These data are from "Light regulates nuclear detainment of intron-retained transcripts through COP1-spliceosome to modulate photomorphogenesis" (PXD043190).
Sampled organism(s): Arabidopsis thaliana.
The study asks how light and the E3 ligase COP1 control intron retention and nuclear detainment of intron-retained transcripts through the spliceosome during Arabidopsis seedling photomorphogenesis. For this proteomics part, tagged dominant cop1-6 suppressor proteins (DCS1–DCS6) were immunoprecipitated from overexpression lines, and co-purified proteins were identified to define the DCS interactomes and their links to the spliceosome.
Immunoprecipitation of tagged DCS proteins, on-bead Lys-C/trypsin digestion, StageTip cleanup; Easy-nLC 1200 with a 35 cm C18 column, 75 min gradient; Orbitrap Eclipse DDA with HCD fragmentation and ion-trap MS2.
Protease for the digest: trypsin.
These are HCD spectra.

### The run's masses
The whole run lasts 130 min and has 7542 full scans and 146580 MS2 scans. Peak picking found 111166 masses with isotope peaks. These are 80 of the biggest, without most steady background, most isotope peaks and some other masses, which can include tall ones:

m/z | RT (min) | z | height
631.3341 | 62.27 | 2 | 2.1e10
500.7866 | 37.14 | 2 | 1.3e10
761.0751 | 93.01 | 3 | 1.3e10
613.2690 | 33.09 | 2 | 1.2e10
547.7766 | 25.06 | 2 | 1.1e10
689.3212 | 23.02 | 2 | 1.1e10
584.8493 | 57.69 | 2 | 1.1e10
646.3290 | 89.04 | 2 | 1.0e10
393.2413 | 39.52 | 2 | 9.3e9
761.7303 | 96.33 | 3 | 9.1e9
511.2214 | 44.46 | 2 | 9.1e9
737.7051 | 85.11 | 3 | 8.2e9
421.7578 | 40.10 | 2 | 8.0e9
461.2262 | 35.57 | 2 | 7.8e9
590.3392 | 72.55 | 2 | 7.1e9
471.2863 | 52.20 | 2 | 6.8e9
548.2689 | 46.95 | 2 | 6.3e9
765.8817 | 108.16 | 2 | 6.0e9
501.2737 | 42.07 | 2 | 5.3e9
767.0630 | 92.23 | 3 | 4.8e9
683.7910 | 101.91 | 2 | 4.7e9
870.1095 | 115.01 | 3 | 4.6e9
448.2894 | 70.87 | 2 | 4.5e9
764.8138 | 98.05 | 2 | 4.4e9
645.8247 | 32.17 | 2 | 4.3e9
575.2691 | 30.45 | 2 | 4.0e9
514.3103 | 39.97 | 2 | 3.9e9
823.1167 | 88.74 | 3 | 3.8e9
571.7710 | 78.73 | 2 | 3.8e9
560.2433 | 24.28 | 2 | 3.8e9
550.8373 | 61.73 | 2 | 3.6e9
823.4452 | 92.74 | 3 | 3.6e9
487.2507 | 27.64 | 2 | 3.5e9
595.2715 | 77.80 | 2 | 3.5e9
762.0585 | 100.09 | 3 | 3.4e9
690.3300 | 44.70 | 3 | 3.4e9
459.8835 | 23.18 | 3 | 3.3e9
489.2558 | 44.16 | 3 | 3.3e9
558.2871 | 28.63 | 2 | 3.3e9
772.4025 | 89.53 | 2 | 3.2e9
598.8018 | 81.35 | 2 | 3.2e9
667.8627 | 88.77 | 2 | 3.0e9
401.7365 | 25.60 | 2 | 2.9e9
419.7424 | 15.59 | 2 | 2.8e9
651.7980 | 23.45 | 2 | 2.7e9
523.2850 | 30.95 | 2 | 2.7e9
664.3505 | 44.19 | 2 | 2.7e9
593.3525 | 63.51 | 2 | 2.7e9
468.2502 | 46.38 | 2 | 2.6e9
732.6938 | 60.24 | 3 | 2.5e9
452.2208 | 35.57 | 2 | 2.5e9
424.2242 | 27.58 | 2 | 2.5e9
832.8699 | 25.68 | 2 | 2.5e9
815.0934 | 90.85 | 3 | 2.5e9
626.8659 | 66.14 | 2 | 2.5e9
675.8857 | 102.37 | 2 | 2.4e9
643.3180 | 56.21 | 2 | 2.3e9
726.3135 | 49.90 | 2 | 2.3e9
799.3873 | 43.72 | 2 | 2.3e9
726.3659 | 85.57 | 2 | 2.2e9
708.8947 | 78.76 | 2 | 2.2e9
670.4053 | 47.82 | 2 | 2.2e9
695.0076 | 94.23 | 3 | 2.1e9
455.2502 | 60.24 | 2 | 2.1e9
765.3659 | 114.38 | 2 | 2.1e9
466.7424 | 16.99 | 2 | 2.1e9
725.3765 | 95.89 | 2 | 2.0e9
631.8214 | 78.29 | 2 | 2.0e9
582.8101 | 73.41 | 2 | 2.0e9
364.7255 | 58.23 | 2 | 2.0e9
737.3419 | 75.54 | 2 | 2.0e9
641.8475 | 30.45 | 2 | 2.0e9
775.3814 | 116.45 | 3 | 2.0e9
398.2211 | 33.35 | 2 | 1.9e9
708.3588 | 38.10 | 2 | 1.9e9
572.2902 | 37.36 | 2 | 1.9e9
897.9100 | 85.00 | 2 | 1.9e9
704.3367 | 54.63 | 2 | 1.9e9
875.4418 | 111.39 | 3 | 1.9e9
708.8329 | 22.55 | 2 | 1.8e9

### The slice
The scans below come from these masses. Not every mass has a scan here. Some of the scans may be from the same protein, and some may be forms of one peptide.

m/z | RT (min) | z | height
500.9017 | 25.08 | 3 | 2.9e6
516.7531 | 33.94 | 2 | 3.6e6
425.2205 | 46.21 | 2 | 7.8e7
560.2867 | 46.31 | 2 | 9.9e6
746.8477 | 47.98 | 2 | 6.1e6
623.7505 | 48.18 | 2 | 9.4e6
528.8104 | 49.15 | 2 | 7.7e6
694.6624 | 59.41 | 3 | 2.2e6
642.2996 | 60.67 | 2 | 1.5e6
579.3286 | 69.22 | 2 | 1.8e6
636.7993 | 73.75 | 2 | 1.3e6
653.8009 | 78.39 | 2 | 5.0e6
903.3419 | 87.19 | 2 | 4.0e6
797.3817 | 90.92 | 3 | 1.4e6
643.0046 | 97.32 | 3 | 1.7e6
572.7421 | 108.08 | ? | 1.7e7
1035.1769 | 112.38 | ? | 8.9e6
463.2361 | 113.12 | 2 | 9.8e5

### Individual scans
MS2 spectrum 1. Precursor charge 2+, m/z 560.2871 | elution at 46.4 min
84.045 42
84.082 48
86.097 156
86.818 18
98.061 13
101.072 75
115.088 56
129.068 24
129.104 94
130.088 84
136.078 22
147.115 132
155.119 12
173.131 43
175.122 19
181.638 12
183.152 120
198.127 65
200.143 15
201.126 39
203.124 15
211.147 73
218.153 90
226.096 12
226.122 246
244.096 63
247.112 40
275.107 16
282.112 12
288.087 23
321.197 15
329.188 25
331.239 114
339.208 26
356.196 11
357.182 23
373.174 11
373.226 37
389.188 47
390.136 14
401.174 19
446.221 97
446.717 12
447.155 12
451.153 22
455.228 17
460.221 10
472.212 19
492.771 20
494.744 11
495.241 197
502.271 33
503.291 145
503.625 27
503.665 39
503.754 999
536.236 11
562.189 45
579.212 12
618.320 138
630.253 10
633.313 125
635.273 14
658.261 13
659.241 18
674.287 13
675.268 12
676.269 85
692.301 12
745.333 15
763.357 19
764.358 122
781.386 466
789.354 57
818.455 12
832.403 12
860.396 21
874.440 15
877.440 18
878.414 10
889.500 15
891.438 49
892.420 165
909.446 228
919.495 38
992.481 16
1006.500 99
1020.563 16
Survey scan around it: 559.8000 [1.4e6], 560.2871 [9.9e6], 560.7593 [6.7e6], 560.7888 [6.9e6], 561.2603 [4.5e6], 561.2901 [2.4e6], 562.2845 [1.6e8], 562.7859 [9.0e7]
ID: LPQYDGDLAK (prob. 99%)
Peak identities:
y1: 147.115
y2: 218.153
y3: 331.239
y5: 503.291
y6: 618.320
y7: 781.386
y8: 909.446
y8^2: 455.228
y9: 1006.500
y9^2: 503.754
b2: 211.147
b3: 339.208
b4: 502.271
b7: 789.354
y1-H2O: 129.104
y1-NH3: 130.088
y2-H2O: 200.143
y2-NH3: 201.126
y7-NH3: 764.358
y8-H2O: 891.438
y8-NH3: 892.420
y8-H2O^2: 446.221
y8-NH3^2: 446.717
y9-H2O^2: 494.744
y9-NH3^2: 495.241
b3-H2O: 321.197
a2: 183.152
internal PQ-CO: 198.127
internal PQ: 226.122
internal DGD: 288.087
internal GDLA: 357.182
internal PQY: 389.188
internal DGDL: 401.174
internal YDGD: 451.153
internal PQYDGD: 676.269
imm(Q-NH3): 84.045
imm(K-NH3): 84.082
imm(L/I): 86.097
imm(Q): 101.072
imm(Y): 136.078

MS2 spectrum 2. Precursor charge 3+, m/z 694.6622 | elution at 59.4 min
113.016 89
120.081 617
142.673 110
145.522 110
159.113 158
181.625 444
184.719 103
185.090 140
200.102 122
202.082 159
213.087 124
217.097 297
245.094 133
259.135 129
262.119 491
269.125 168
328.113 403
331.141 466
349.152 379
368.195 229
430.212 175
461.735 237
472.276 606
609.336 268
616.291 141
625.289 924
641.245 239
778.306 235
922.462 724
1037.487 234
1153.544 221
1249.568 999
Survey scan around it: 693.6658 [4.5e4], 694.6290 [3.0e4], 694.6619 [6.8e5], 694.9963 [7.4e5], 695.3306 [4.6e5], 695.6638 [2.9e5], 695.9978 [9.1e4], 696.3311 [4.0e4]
ID: FNSVQASVPDDPTDHPLDK (prob. 90%)
Peak identities:
y4: 472.276
y5: 609.336
y8: 922.462
y8^2: 461.735
y9: 1037.487
y11: 1249.568
y11^2: 625.289
b2: 262.119
b3: 349.152
b2-NH3: 245.094
b3-H2O: 331.141
b4-H2O: 430.212
internal QA: 200.102
internal NS: 202.082
internal PD: 213.087
internal PDD: 328.113
internal PDDPTD: 641.245
imm(F): 120.081

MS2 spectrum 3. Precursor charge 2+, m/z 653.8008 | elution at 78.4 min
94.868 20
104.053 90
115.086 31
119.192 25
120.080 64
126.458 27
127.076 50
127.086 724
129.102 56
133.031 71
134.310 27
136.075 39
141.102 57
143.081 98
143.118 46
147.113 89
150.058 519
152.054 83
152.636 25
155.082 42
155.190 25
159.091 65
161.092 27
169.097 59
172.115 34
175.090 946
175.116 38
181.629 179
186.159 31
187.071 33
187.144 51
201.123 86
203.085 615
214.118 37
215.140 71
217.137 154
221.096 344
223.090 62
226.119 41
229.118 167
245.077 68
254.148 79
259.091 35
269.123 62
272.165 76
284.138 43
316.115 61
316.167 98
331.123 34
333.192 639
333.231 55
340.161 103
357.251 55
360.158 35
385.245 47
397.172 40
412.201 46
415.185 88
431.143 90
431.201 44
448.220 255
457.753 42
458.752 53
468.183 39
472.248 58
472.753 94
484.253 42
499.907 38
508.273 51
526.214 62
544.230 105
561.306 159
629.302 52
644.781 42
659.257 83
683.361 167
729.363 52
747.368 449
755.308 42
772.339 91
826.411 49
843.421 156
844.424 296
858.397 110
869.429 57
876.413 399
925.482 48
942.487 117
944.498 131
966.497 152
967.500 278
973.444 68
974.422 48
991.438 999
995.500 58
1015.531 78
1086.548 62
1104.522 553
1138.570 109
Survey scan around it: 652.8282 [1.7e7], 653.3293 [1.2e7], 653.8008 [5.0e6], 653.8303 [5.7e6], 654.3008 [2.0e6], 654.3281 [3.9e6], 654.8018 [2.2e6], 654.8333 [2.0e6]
ID: AMIDEGELDWK (prob. 99%)
Peak identities:
y1: 147.113
y2: 333.192
y3: 448.220
y4: 561.306
y6: 747.368
y7: 876.413
y8: 991.438
y9: 1104.522
b2: 203.085
b3: 316.167
b4: 431.201
b9: 974.422
y1-H2O: 129.102
y6-H2O: 729.363
y7-H2O: 858.397
a2: 175.090
internal EG: 187.071
internal ID-CO: 201.123
internal ID: 229.118
internal DE: 245.077
internal EGE: 316.115
internal MID: 360.158
internal IDEG: 415.185
internal DEGE: 431.143
imm(M): 104.053
imm(W): 159.091

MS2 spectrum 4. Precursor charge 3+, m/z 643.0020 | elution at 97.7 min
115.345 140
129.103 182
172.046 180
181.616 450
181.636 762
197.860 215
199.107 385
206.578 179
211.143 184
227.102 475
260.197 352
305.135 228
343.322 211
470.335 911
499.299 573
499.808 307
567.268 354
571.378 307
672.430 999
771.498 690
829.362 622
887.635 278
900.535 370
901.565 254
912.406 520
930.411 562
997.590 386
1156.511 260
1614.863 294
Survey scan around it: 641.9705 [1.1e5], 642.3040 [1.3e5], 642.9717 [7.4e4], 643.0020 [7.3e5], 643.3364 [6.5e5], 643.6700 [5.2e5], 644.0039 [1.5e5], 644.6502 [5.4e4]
ID: GVSHWFDTPEVTTPLLK (prob. 99%)
Peak identities:
y2: 260.197
y4: 470.335
y5: 571.378
y6: 672.430
y7: 771.498
y8: 900.535
y9: 997.590
y9^2: 499.299
b5: 567.268
b7: 829.362
b8: 930.411
b10: 1156.511
b8-H2O: 912.406
a2: 129.103
internal TP: 199.107
internal PL: 211.143
internal PE: 227.102

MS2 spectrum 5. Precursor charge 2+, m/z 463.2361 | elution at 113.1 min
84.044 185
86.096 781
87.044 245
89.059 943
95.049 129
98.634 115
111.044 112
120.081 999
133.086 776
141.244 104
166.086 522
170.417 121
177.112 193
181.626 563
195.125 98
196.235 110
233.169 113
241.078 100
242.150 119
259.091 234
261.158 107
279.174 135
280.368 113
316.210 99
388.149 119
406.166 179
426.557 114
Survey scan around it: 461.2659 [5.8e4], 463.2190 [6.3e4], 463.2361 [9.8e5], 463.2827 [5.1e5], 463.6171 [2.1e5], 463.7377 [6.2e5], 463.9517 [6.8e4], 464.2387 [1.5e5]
ID: EEFLQLF (prob. 90%)
Peak identities:
y1: 166.086
y2: 279.174
b2: 259.091
b3: 406.166
y2-H2O: 261.158
b2-H2O: 241.078
b3-H2O: 388.149
internal LQ: 242.150
imm(E-H2O): 84.044
imm(L/I): 86.096
imm(F): 120.081

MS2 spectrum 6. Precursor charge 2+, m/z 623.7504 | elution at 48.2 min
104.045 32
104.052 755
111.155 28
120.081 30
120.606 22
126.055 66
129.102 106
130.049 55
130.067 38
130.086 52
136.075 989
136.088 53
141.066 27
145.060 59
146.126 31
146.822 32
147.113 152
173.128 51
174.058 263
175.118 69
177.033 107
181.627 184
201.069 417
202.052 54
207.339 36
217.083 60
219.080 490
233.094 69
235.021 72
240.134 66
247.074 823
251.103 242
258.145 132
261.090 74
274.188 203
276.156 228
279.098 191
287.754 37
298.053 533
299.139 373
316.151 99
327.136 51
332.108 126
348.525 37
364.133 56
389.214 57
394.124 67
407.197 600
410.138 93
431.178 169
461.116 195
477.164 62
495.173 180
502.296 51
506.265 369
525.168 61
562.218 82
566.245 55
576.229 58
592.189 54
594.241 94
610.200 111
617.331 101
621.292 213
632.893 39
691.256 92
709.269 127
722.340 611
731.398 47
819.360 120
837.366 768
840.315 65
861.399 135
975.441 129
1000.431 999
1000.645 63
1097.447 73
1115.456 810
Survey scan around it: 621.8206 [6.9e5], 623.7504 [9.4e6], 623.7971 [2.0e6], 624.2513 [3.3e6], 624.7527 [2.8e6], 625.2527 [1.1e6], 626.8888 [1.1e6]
ID: MDYDTDVMEK (prob. 99%)
Peak identities:
y1: 147.113
y2: 276.156
y3: 407.197
y4: 506.265
y5: 621.292
y6: 722.340
y7: 837.366
y8: 1000.431
y9: 1115.456
b2: 247.074
b3: 410.138
b4: 525.168
b7: 840.315
y1-H2O: 129.102
y1-NH3: 130.086
y2-H2O: 258.145
y7-H2O: 819.360
y9-H2O: 1097.447
a2: 219.080
internal DT: 217.083
internal ME-CO: 233.094
internal DY-CO: 251.103
internal ME: 261.090
internal DY: 279.098
internal TDV: 316.151
internal DTD: 332.108
internal DYD: 394.124
internal DTDV: 431.178
internal DYDT: 495.173
imm(M): 104.052
imm(Y): 136.075

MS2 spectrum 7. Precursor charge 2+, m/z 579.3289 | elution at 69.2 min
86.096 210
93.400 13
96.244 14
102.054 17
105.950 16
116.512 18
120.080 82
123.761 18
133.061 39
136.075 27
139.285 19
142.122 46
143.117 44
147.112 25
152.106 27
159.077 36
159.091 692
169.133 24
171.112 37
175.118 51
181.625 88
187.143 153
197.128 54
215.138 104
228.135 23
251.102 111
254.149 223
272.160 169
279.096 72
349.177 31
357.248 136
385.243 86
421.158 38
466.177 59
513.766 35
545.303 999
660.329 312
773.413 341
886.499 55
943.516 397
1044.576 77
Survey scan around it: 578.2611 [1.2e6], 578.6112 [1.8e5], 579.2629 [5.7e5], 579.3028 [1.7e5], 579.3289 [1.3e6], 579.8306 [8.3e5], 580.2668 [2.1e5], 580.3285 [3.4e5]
ID: LTGLLDPVSSR (prob. 99%)
Peak identities:
y1: 175.118
y5: 545.303
y6: 660.329
y7: 773.413
y8: 886.499
y9: 943.516
b2: 215.138
b3: 272.160
b4: 385.243
b2-H2O: 197.128
b3-H2O: 254.149
a2: 187.143
a4: 357.248
internal GL-CO: 143.117
internal TG: 159.077
internal GL: 171.112
imm(L/I): 86.096

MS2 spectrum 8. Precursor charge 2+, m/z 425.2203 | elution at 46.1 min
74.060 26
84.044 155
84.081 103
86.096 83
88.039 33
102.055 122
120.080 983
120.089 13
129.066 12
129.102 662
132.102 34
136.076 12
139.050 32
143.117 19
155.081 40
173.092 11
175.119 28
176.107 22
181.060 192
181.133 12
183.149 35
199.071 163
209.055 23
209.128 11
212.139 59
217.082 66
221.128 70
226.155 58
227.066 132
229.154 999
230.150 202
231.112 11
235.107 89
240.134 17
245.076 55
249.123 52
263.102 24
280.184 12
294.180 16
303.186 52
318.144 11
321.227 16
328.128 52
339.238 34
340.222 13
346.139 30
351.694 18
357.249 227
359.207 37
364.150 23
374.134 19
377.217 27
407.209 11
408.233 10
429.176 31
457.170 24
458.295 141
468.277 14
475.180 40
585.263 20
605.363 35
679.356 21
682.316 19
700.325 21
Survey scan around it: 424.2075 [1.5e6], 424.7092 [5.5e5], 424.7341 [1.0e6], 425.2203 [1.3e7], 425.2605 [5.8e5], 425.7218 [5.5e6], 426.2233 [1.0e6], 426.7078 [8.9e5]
ID: EDFTPIK (prob. 85%)
Peak identities:
y3: 357.249
y4: 458.295
y5: 605.363
y5^2: 303.186
b2: 245.076
y1-H2O: 129.102
y3-H2O: 339.238
y3-NH3: 340.222
y5-H2O^2: 294.180
y6-H2O^2: 351.694
b2-H2O: 227.066
b3-H2O: 374.134
b4-H2O: 475.180
a1: 102.055
a2: 217.082
a3: 364.150
imm(T): 74.060
imm(E-H2O): 84.044
imm(K-NH3): 84.081
imm(L/I): 86.096
imm(D): 88.039
imm(F): 120.080

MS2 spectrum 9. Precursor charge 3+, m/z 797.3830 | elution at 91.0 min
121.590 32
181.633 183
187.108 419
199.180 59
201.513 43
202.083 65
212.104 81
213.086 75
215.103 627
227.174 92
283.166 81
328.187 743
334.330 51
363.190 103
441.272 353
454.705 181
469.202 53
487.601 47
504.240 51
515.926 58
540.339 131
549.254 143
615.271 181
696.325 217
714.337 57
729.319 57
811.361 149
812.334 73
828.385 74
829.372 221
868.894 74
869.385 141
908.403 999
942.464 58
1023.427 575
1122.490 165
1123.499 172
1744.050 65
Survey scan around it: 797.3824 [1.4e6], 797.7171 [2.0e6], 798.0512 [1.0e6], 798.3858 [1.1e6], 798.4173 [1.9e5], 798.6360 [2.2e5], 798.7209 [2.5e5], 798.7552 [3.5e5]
ID: DVLIVNPTSSNQVDPDFGESEK (prob. 99%)
Peak identities:
y3: 363.190
y5: 549.254
y6: 696.325
y7: 811.361
y8: 908.403
y8^2: 454.705
y9: 1023.427
y10: 1122.490
y16^2: 868.894
b2: 215.103
b3: 328.187
b4: 441.272
b5: 540.339
a2: 187.108
internal LI-CO: 199.180
internal SN: 202.083
internal NP: 212.104
internal DP: 213.086
internal LI: 227.174
internal PTSSNQ: 615.271
y10+i: 1123.499

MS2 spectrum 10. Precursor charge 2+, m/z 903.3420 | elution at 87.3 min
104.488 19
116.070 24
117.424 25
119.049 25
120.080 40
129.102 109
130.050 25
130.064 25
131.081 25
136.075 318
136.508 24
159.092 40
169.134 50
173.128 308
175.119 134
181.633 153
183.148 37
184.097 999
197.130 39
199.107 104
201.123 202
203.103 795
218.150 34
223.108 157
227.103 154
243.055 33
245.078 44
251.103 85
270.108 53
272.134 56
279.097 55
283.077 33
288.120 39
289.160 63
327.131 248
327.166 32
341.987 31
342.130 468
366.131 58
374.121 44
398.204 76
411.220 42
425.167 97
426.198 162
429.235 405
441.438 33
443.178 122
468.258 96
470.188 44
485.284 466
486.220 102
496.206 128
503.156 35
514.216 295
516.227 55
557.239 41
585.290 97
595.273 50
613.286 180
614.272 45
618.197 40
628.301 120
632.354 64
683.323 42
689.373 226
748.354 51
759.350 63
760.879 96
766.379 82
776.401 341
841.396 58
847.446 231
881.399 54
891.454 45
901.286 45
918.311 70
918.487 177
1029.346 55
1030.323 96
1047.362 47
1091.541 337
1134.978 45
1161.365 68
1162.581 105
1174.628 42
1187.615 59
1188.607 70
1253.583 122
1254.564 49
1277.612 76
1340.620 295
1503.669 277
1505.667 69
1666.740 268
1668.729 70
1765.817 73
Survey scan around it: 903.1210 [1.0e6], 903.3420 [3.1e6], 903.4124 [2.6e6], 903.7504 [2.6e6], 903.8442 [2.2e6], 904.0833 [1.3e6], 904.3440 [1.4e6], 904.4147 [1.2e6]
ID: DEEEDNWEMPGGDVPS (prob. 90%)
Peak identities:
y2: 203.103
y7: 628.301
b2: 245.078
b3: 374.121
b4: 503.156
b5: 618.197
b7: 918.311
b8: 1047.362
b7-NH3: 901.286
b8-H2O: 1029.346
b8-NH3: 1030.323
b9-NH3: 1161.365
imm(W): 159.092

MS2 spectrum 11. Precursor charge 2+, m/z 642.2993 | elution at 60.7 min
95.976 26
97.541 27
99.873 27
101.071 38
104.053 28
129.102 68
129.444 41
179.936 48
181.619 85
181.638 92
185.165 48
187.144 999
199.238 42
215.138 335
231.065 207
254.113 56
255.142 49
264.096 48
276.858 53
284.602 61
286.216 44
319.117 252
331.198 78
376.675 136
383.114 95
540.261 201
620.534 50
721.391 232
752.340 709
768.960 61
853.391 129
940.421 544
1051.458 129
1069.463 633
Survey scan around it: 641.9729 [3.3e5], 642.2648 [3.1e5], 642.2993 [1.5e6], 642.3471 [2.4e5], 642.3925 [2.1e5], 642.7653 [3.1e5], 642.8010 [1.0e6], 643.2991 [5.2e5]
ID: TLESTPDSMFR (prob. 99%)
Peak identities:
y4: 540.261
y6: 752.340
y6^2: 376.675
y7: 853.391
y8: 940.421
y9: 1069.463
b2: 215.138
y9-H2O: 1051.458
a2: 187.144
imm(M): 104.053

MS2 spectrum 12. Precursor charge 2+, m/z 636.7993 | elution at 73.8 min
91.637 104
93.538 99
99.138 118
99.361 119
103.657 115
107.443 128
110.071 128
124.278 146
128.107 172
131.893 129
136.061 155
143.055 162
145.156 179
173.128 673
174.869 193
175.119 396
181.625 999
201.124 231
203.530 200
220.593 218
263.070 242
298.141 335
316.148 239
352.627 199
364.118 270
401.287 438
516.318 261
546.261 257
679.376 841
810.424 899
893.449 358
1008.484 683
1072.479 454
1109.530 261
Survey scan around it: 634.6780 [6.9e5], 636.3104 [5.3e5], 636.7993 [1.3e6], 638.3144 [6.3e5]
ID: VTDM(ox)MYDLIR (prob. 95%)
Peak identities:
y1: 175.119
y3: 401.287
y4: 516.318
y5: 679.376
y6: 810.424
y8: 1072.479
b2: 201.124
b3: 316.148
y8-CH4SO: 1008.484
y9-CH4SO: 1109.530
b3-H2O: 298.141
a2: 173.128
internal DM(ox): 263.070
internal TDM(ox): 364.118

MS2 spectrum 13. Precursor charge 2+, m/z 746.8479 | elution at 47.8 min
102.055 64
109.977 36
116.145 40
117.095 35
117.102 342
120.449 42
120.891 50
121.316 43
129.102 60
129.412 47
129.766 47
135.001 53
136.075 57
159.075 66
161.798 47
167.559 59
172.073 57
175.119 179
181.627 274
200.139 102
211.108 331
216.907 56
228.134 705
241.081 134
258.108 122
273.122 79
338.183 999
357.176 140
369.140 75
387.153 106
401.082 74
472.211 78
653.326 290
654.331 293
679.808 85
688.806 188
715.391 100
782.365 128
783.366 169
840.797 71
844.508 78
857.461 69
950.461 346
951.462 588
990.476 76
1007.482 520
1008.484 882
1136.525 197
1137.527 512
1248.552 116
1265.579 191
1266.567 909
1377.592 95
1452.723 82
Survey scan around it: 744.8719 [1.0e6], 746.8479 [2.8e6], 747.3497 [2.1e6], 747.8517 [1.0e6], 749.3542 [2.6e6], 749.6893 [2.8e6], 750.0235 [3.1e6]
ID: VQEEGPAESLDYR (prob. 99%)
Peak identities:
y1: 175.119
y2: 338.183
y5: 653.326
y6: 782.365
y8: 950.461
y9: 1007.482
y10: 1136.525
y11: 1265.579
b2: 228.134
b3: 357.176
y11-NH3: 1248.552
y12-NH3^2: 688.806
b2-NH3: 211.108
a2: 200.139
internal QE: 258.108
internal QEE-H2O: 369.140
internal QEE: 387.153
imm(E): 102.055
imm(Y): 136.075

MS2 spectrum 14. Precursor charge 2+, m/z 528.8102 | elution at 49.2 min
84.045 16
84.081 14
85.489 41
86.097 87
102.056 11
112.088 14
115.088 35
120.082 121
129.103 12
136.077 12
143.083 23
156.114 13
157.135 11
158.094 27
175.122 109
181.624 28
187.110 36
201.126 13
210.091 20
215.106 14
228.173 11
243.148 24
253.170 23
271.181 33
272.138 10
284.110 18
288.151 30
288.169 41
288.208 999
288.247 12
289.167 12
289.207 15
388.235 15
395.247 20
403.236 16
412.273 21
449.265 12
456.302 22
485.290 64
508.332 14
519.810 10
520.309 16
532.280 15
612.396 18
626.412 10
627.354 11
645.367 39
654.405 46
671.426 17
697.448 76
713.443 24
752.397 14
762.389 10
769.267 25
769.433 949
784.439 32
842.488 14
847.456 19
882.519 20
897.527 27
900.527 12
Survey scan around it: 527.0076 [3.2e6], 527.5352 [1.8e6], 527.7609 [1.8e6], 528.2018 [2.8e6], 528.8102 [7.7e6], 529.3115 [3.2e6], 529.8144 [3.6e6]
ID: RDVIVADLR (prob. 60%)
Peak identities:
y1: 175.122
y2: 288.208
y3: 403.236
y8: 900.527
b2: 272.138
b6: 654.405
b7: 769.433
b8: 882.519
y1-NH3: 158.094
y2-NH3: 271.181
a6: 626.412
precursor-H2O^2: 519.810
precursor-NH3^2: 520.309
internal DV-CO: 187.110
internal DV: 215.106
imm(L/I): 86.097
imm(R-NH3): 112.088

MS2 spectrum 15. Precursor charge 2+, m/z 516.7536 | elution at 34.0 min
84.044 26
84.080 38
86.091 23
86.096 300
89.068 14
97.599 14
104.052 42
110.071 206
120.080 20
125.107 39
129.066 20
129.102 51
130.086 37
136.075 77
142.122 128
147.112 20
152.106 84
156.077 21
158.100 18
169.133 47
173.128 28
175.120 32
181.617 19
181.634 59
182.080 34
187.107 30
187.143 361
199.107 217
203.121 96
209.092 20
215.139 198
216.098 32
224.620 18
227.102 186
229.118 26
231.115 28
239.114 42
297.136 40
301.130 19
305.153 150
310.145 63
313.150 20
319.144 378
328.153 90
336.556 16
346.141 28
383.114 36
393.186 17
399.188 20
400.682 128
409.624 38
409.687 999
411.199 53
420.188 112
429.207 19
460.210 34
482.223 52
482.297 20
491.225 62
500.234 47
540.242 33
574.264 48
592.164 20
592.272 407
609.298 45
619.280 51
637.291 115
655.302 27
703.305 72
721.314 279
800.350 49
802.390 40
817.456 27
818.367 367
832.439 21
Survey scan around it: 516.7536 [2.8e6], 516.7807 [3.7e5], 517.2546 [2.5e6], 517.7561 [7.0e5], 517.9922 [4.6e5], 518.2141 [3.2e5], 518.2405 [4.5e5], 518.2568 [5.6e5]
ID: LTPETATHY (prob. 99%)
Peak identities:
y1: 182.080
y2: 319.144
y3: 420.188
y4: 491.225
y5: 592.272
y6: 721.314
y7: 818.367
y7^2: 409.687
y8^2: 460.210
b2: 215.139
y2-H2O: 301.130
y5-H2O: 574.264
y6-H2O: 703.305
y7-H2O: 800.350
y7-H2O^2: 400.682
a2: 187.143
internal TP: 199.107
internal PE-H2O: 209.092
internal PE: 227.102
internal TH: 239.114
internal PETA: 399.188
internal TATH: 411.199
internal PETAT: 500.234
internal PETATH: 637.291
imm(E-H2O): 84.044
imm(L/I): 86.096
imm(H): 110.071
imm(Y): 136.075

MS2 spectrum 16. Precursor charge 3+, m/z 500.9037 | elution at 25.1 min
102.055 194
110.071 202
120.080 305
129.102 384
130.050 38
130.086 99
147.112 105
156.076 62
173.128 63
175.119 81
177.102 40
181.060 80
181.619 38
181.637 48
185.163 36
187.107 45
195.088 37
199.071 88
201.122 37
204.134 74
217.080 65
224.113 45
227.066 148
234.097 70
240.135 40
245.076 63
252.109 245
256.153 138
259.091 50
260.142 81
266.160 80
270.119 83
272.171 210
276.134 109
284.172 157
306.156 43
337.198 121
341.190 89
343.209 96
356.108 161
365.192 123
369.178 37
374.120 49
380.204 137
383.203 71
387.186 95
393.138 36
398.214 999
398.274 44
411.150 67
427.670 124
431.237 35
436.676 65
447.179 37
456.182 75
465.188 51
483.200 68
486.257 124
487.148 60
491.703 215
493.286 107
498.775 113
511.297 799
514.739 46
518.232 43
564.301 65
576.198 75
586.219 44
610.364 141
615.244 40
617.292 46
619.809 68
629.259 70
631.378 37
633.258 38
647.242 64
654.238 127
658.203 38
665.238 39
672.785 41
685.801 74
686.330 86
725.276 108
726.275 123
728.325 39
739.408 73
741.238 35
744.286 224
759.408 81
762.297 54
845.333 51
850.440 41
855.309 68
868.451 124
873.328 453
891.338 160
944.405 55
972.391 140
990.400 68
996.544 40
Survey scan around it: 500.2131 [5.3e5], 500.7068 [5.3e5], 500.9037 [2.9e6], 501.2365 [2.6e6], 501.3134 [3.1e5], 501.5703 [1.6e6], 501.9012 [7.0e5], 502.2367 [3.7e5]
ID: EDEMKEEVIGGHK (prob. 99%)
Peak identities:
y1: 147.112
y2: 284.172
y3: 341.190
y4: 398.214
y5: 511.297
y5^2: 256.153
y6: 610.364
y7: 739.408
y8: 868.451
y9: 996.544
y9^2: 498.775
y10^2: 564.301
y12^2: 686.330
b2: 245.076
b3: 374.120
b5: 633.258
b6: 762.297
b7: 891.338
b8: 990.400
y1-H2O: 129.102
y1-NH3: 130.086
y2-H2O: 266.160
y4-H2O: 380.204
y8-H2O: 850.440
y11-H2O^2: 619.809
b2-H2O: 227.066
b3-H2O: 356.108
b4-H2O: 487.148
b5-H2O: 615.244
b6-H2O: 744.286
b7-H2O: 873.328
b8-H2O: 972.391
a1: 102.055
a2: 217.080
internal GH: 195.088
internal GGH: 252.109
internal EE: 259.091
internal MK: 260.142
internal IGGH: 365.192
internal KEE-H2O: 369.178
internal KEE: 387.186
internal KEEV: 486.257
imm(H): 110.071

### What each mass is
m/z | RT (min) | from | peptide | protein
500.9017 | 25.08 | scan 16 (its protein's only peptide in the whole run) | EDEMKEEVIGGHK | WCRKC1 (rests on one peptide)
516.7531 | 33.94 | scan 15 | LTPETATHY | transaldolase (F4IC59)
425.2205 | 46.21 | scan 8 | EDFTPIK | PPA6
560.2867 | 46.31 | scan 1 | LPQYDGDLAK | AKHSDH2
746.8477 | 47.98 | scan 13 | VQEEGPAESLDYR | PPA6
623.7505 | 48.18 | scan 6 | MDYDTDVMEK | hypothetical protein (A0A7G2E7B3)
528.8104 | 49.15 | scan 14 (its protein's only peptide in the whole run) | RDVIVADLR (uncertain) | AT4G35770 protein (C0Z358), if the peptide is right (rests on one peptide)
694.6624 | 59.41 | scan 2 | FNSVQASVPDDPTDHPLDK | hypothetical protein (A0A384L334)
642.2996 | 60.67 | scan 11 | TLESTPDSMFR | hypothetical protein (A0A384L334)
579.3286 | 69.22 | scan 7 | LTGLLDPVSSR | hypothetical protein (A0A7G2E7B3)
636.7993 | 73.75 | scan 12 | VTDM(ox)MYDLIR | AKHSDH2
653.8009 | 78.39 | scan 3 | AMIDEGELDWK | PPA6
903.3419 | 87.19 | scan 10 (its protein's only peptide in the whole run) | DEEEDNWEMPGGDVPS | hypothetical protein (A0A7G2ENT5) (rests on one peptide)
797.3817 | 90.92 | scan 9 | DVLIVNPTSSNQVDPDFGESEK | AKHSDH2
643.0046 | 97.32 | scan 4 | GVSHWFDTPEVTTPLLK | hypothetical protein (A0A384L334)
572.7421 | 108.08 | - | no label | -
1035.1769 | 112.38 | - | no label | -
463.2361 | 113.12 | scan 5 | EEFLQLF | hypothetical protein (A0A7G2E7B3)

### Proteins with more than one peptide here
- Scans 1, 9 and 12: 3 peptides of Bifunctional aspartokinase/homoserine dehydrogenase 2, chloroplastic (AKHSDH2, O81852). These scans cover residues 130-139, 237-258 and 816-825 of its 916 residues.
- Scans 2, 4 and 11: 3 peptides of hypothetical protein (AXX17_At5g05620, A0A384L334). These scans cover residues 404-422, 686-696 and 742-758 of its 1051 residues.
- Scans 3, 8 and 13: 3 peptides of Soluble inorganic pyrophosphatase 6, chloroplastic (PPA6, Q9LXC9). These scans cover residues 67-79, 125-131 and 202-212 of its 300 residues.
- Scans 5, 6 and 7: 3 peptides of hypothetical protein (AT9943_LOCUS5496, A0A7G2E7B3). These scans cover residues 809-818 and 957-974 of its 1043 residues.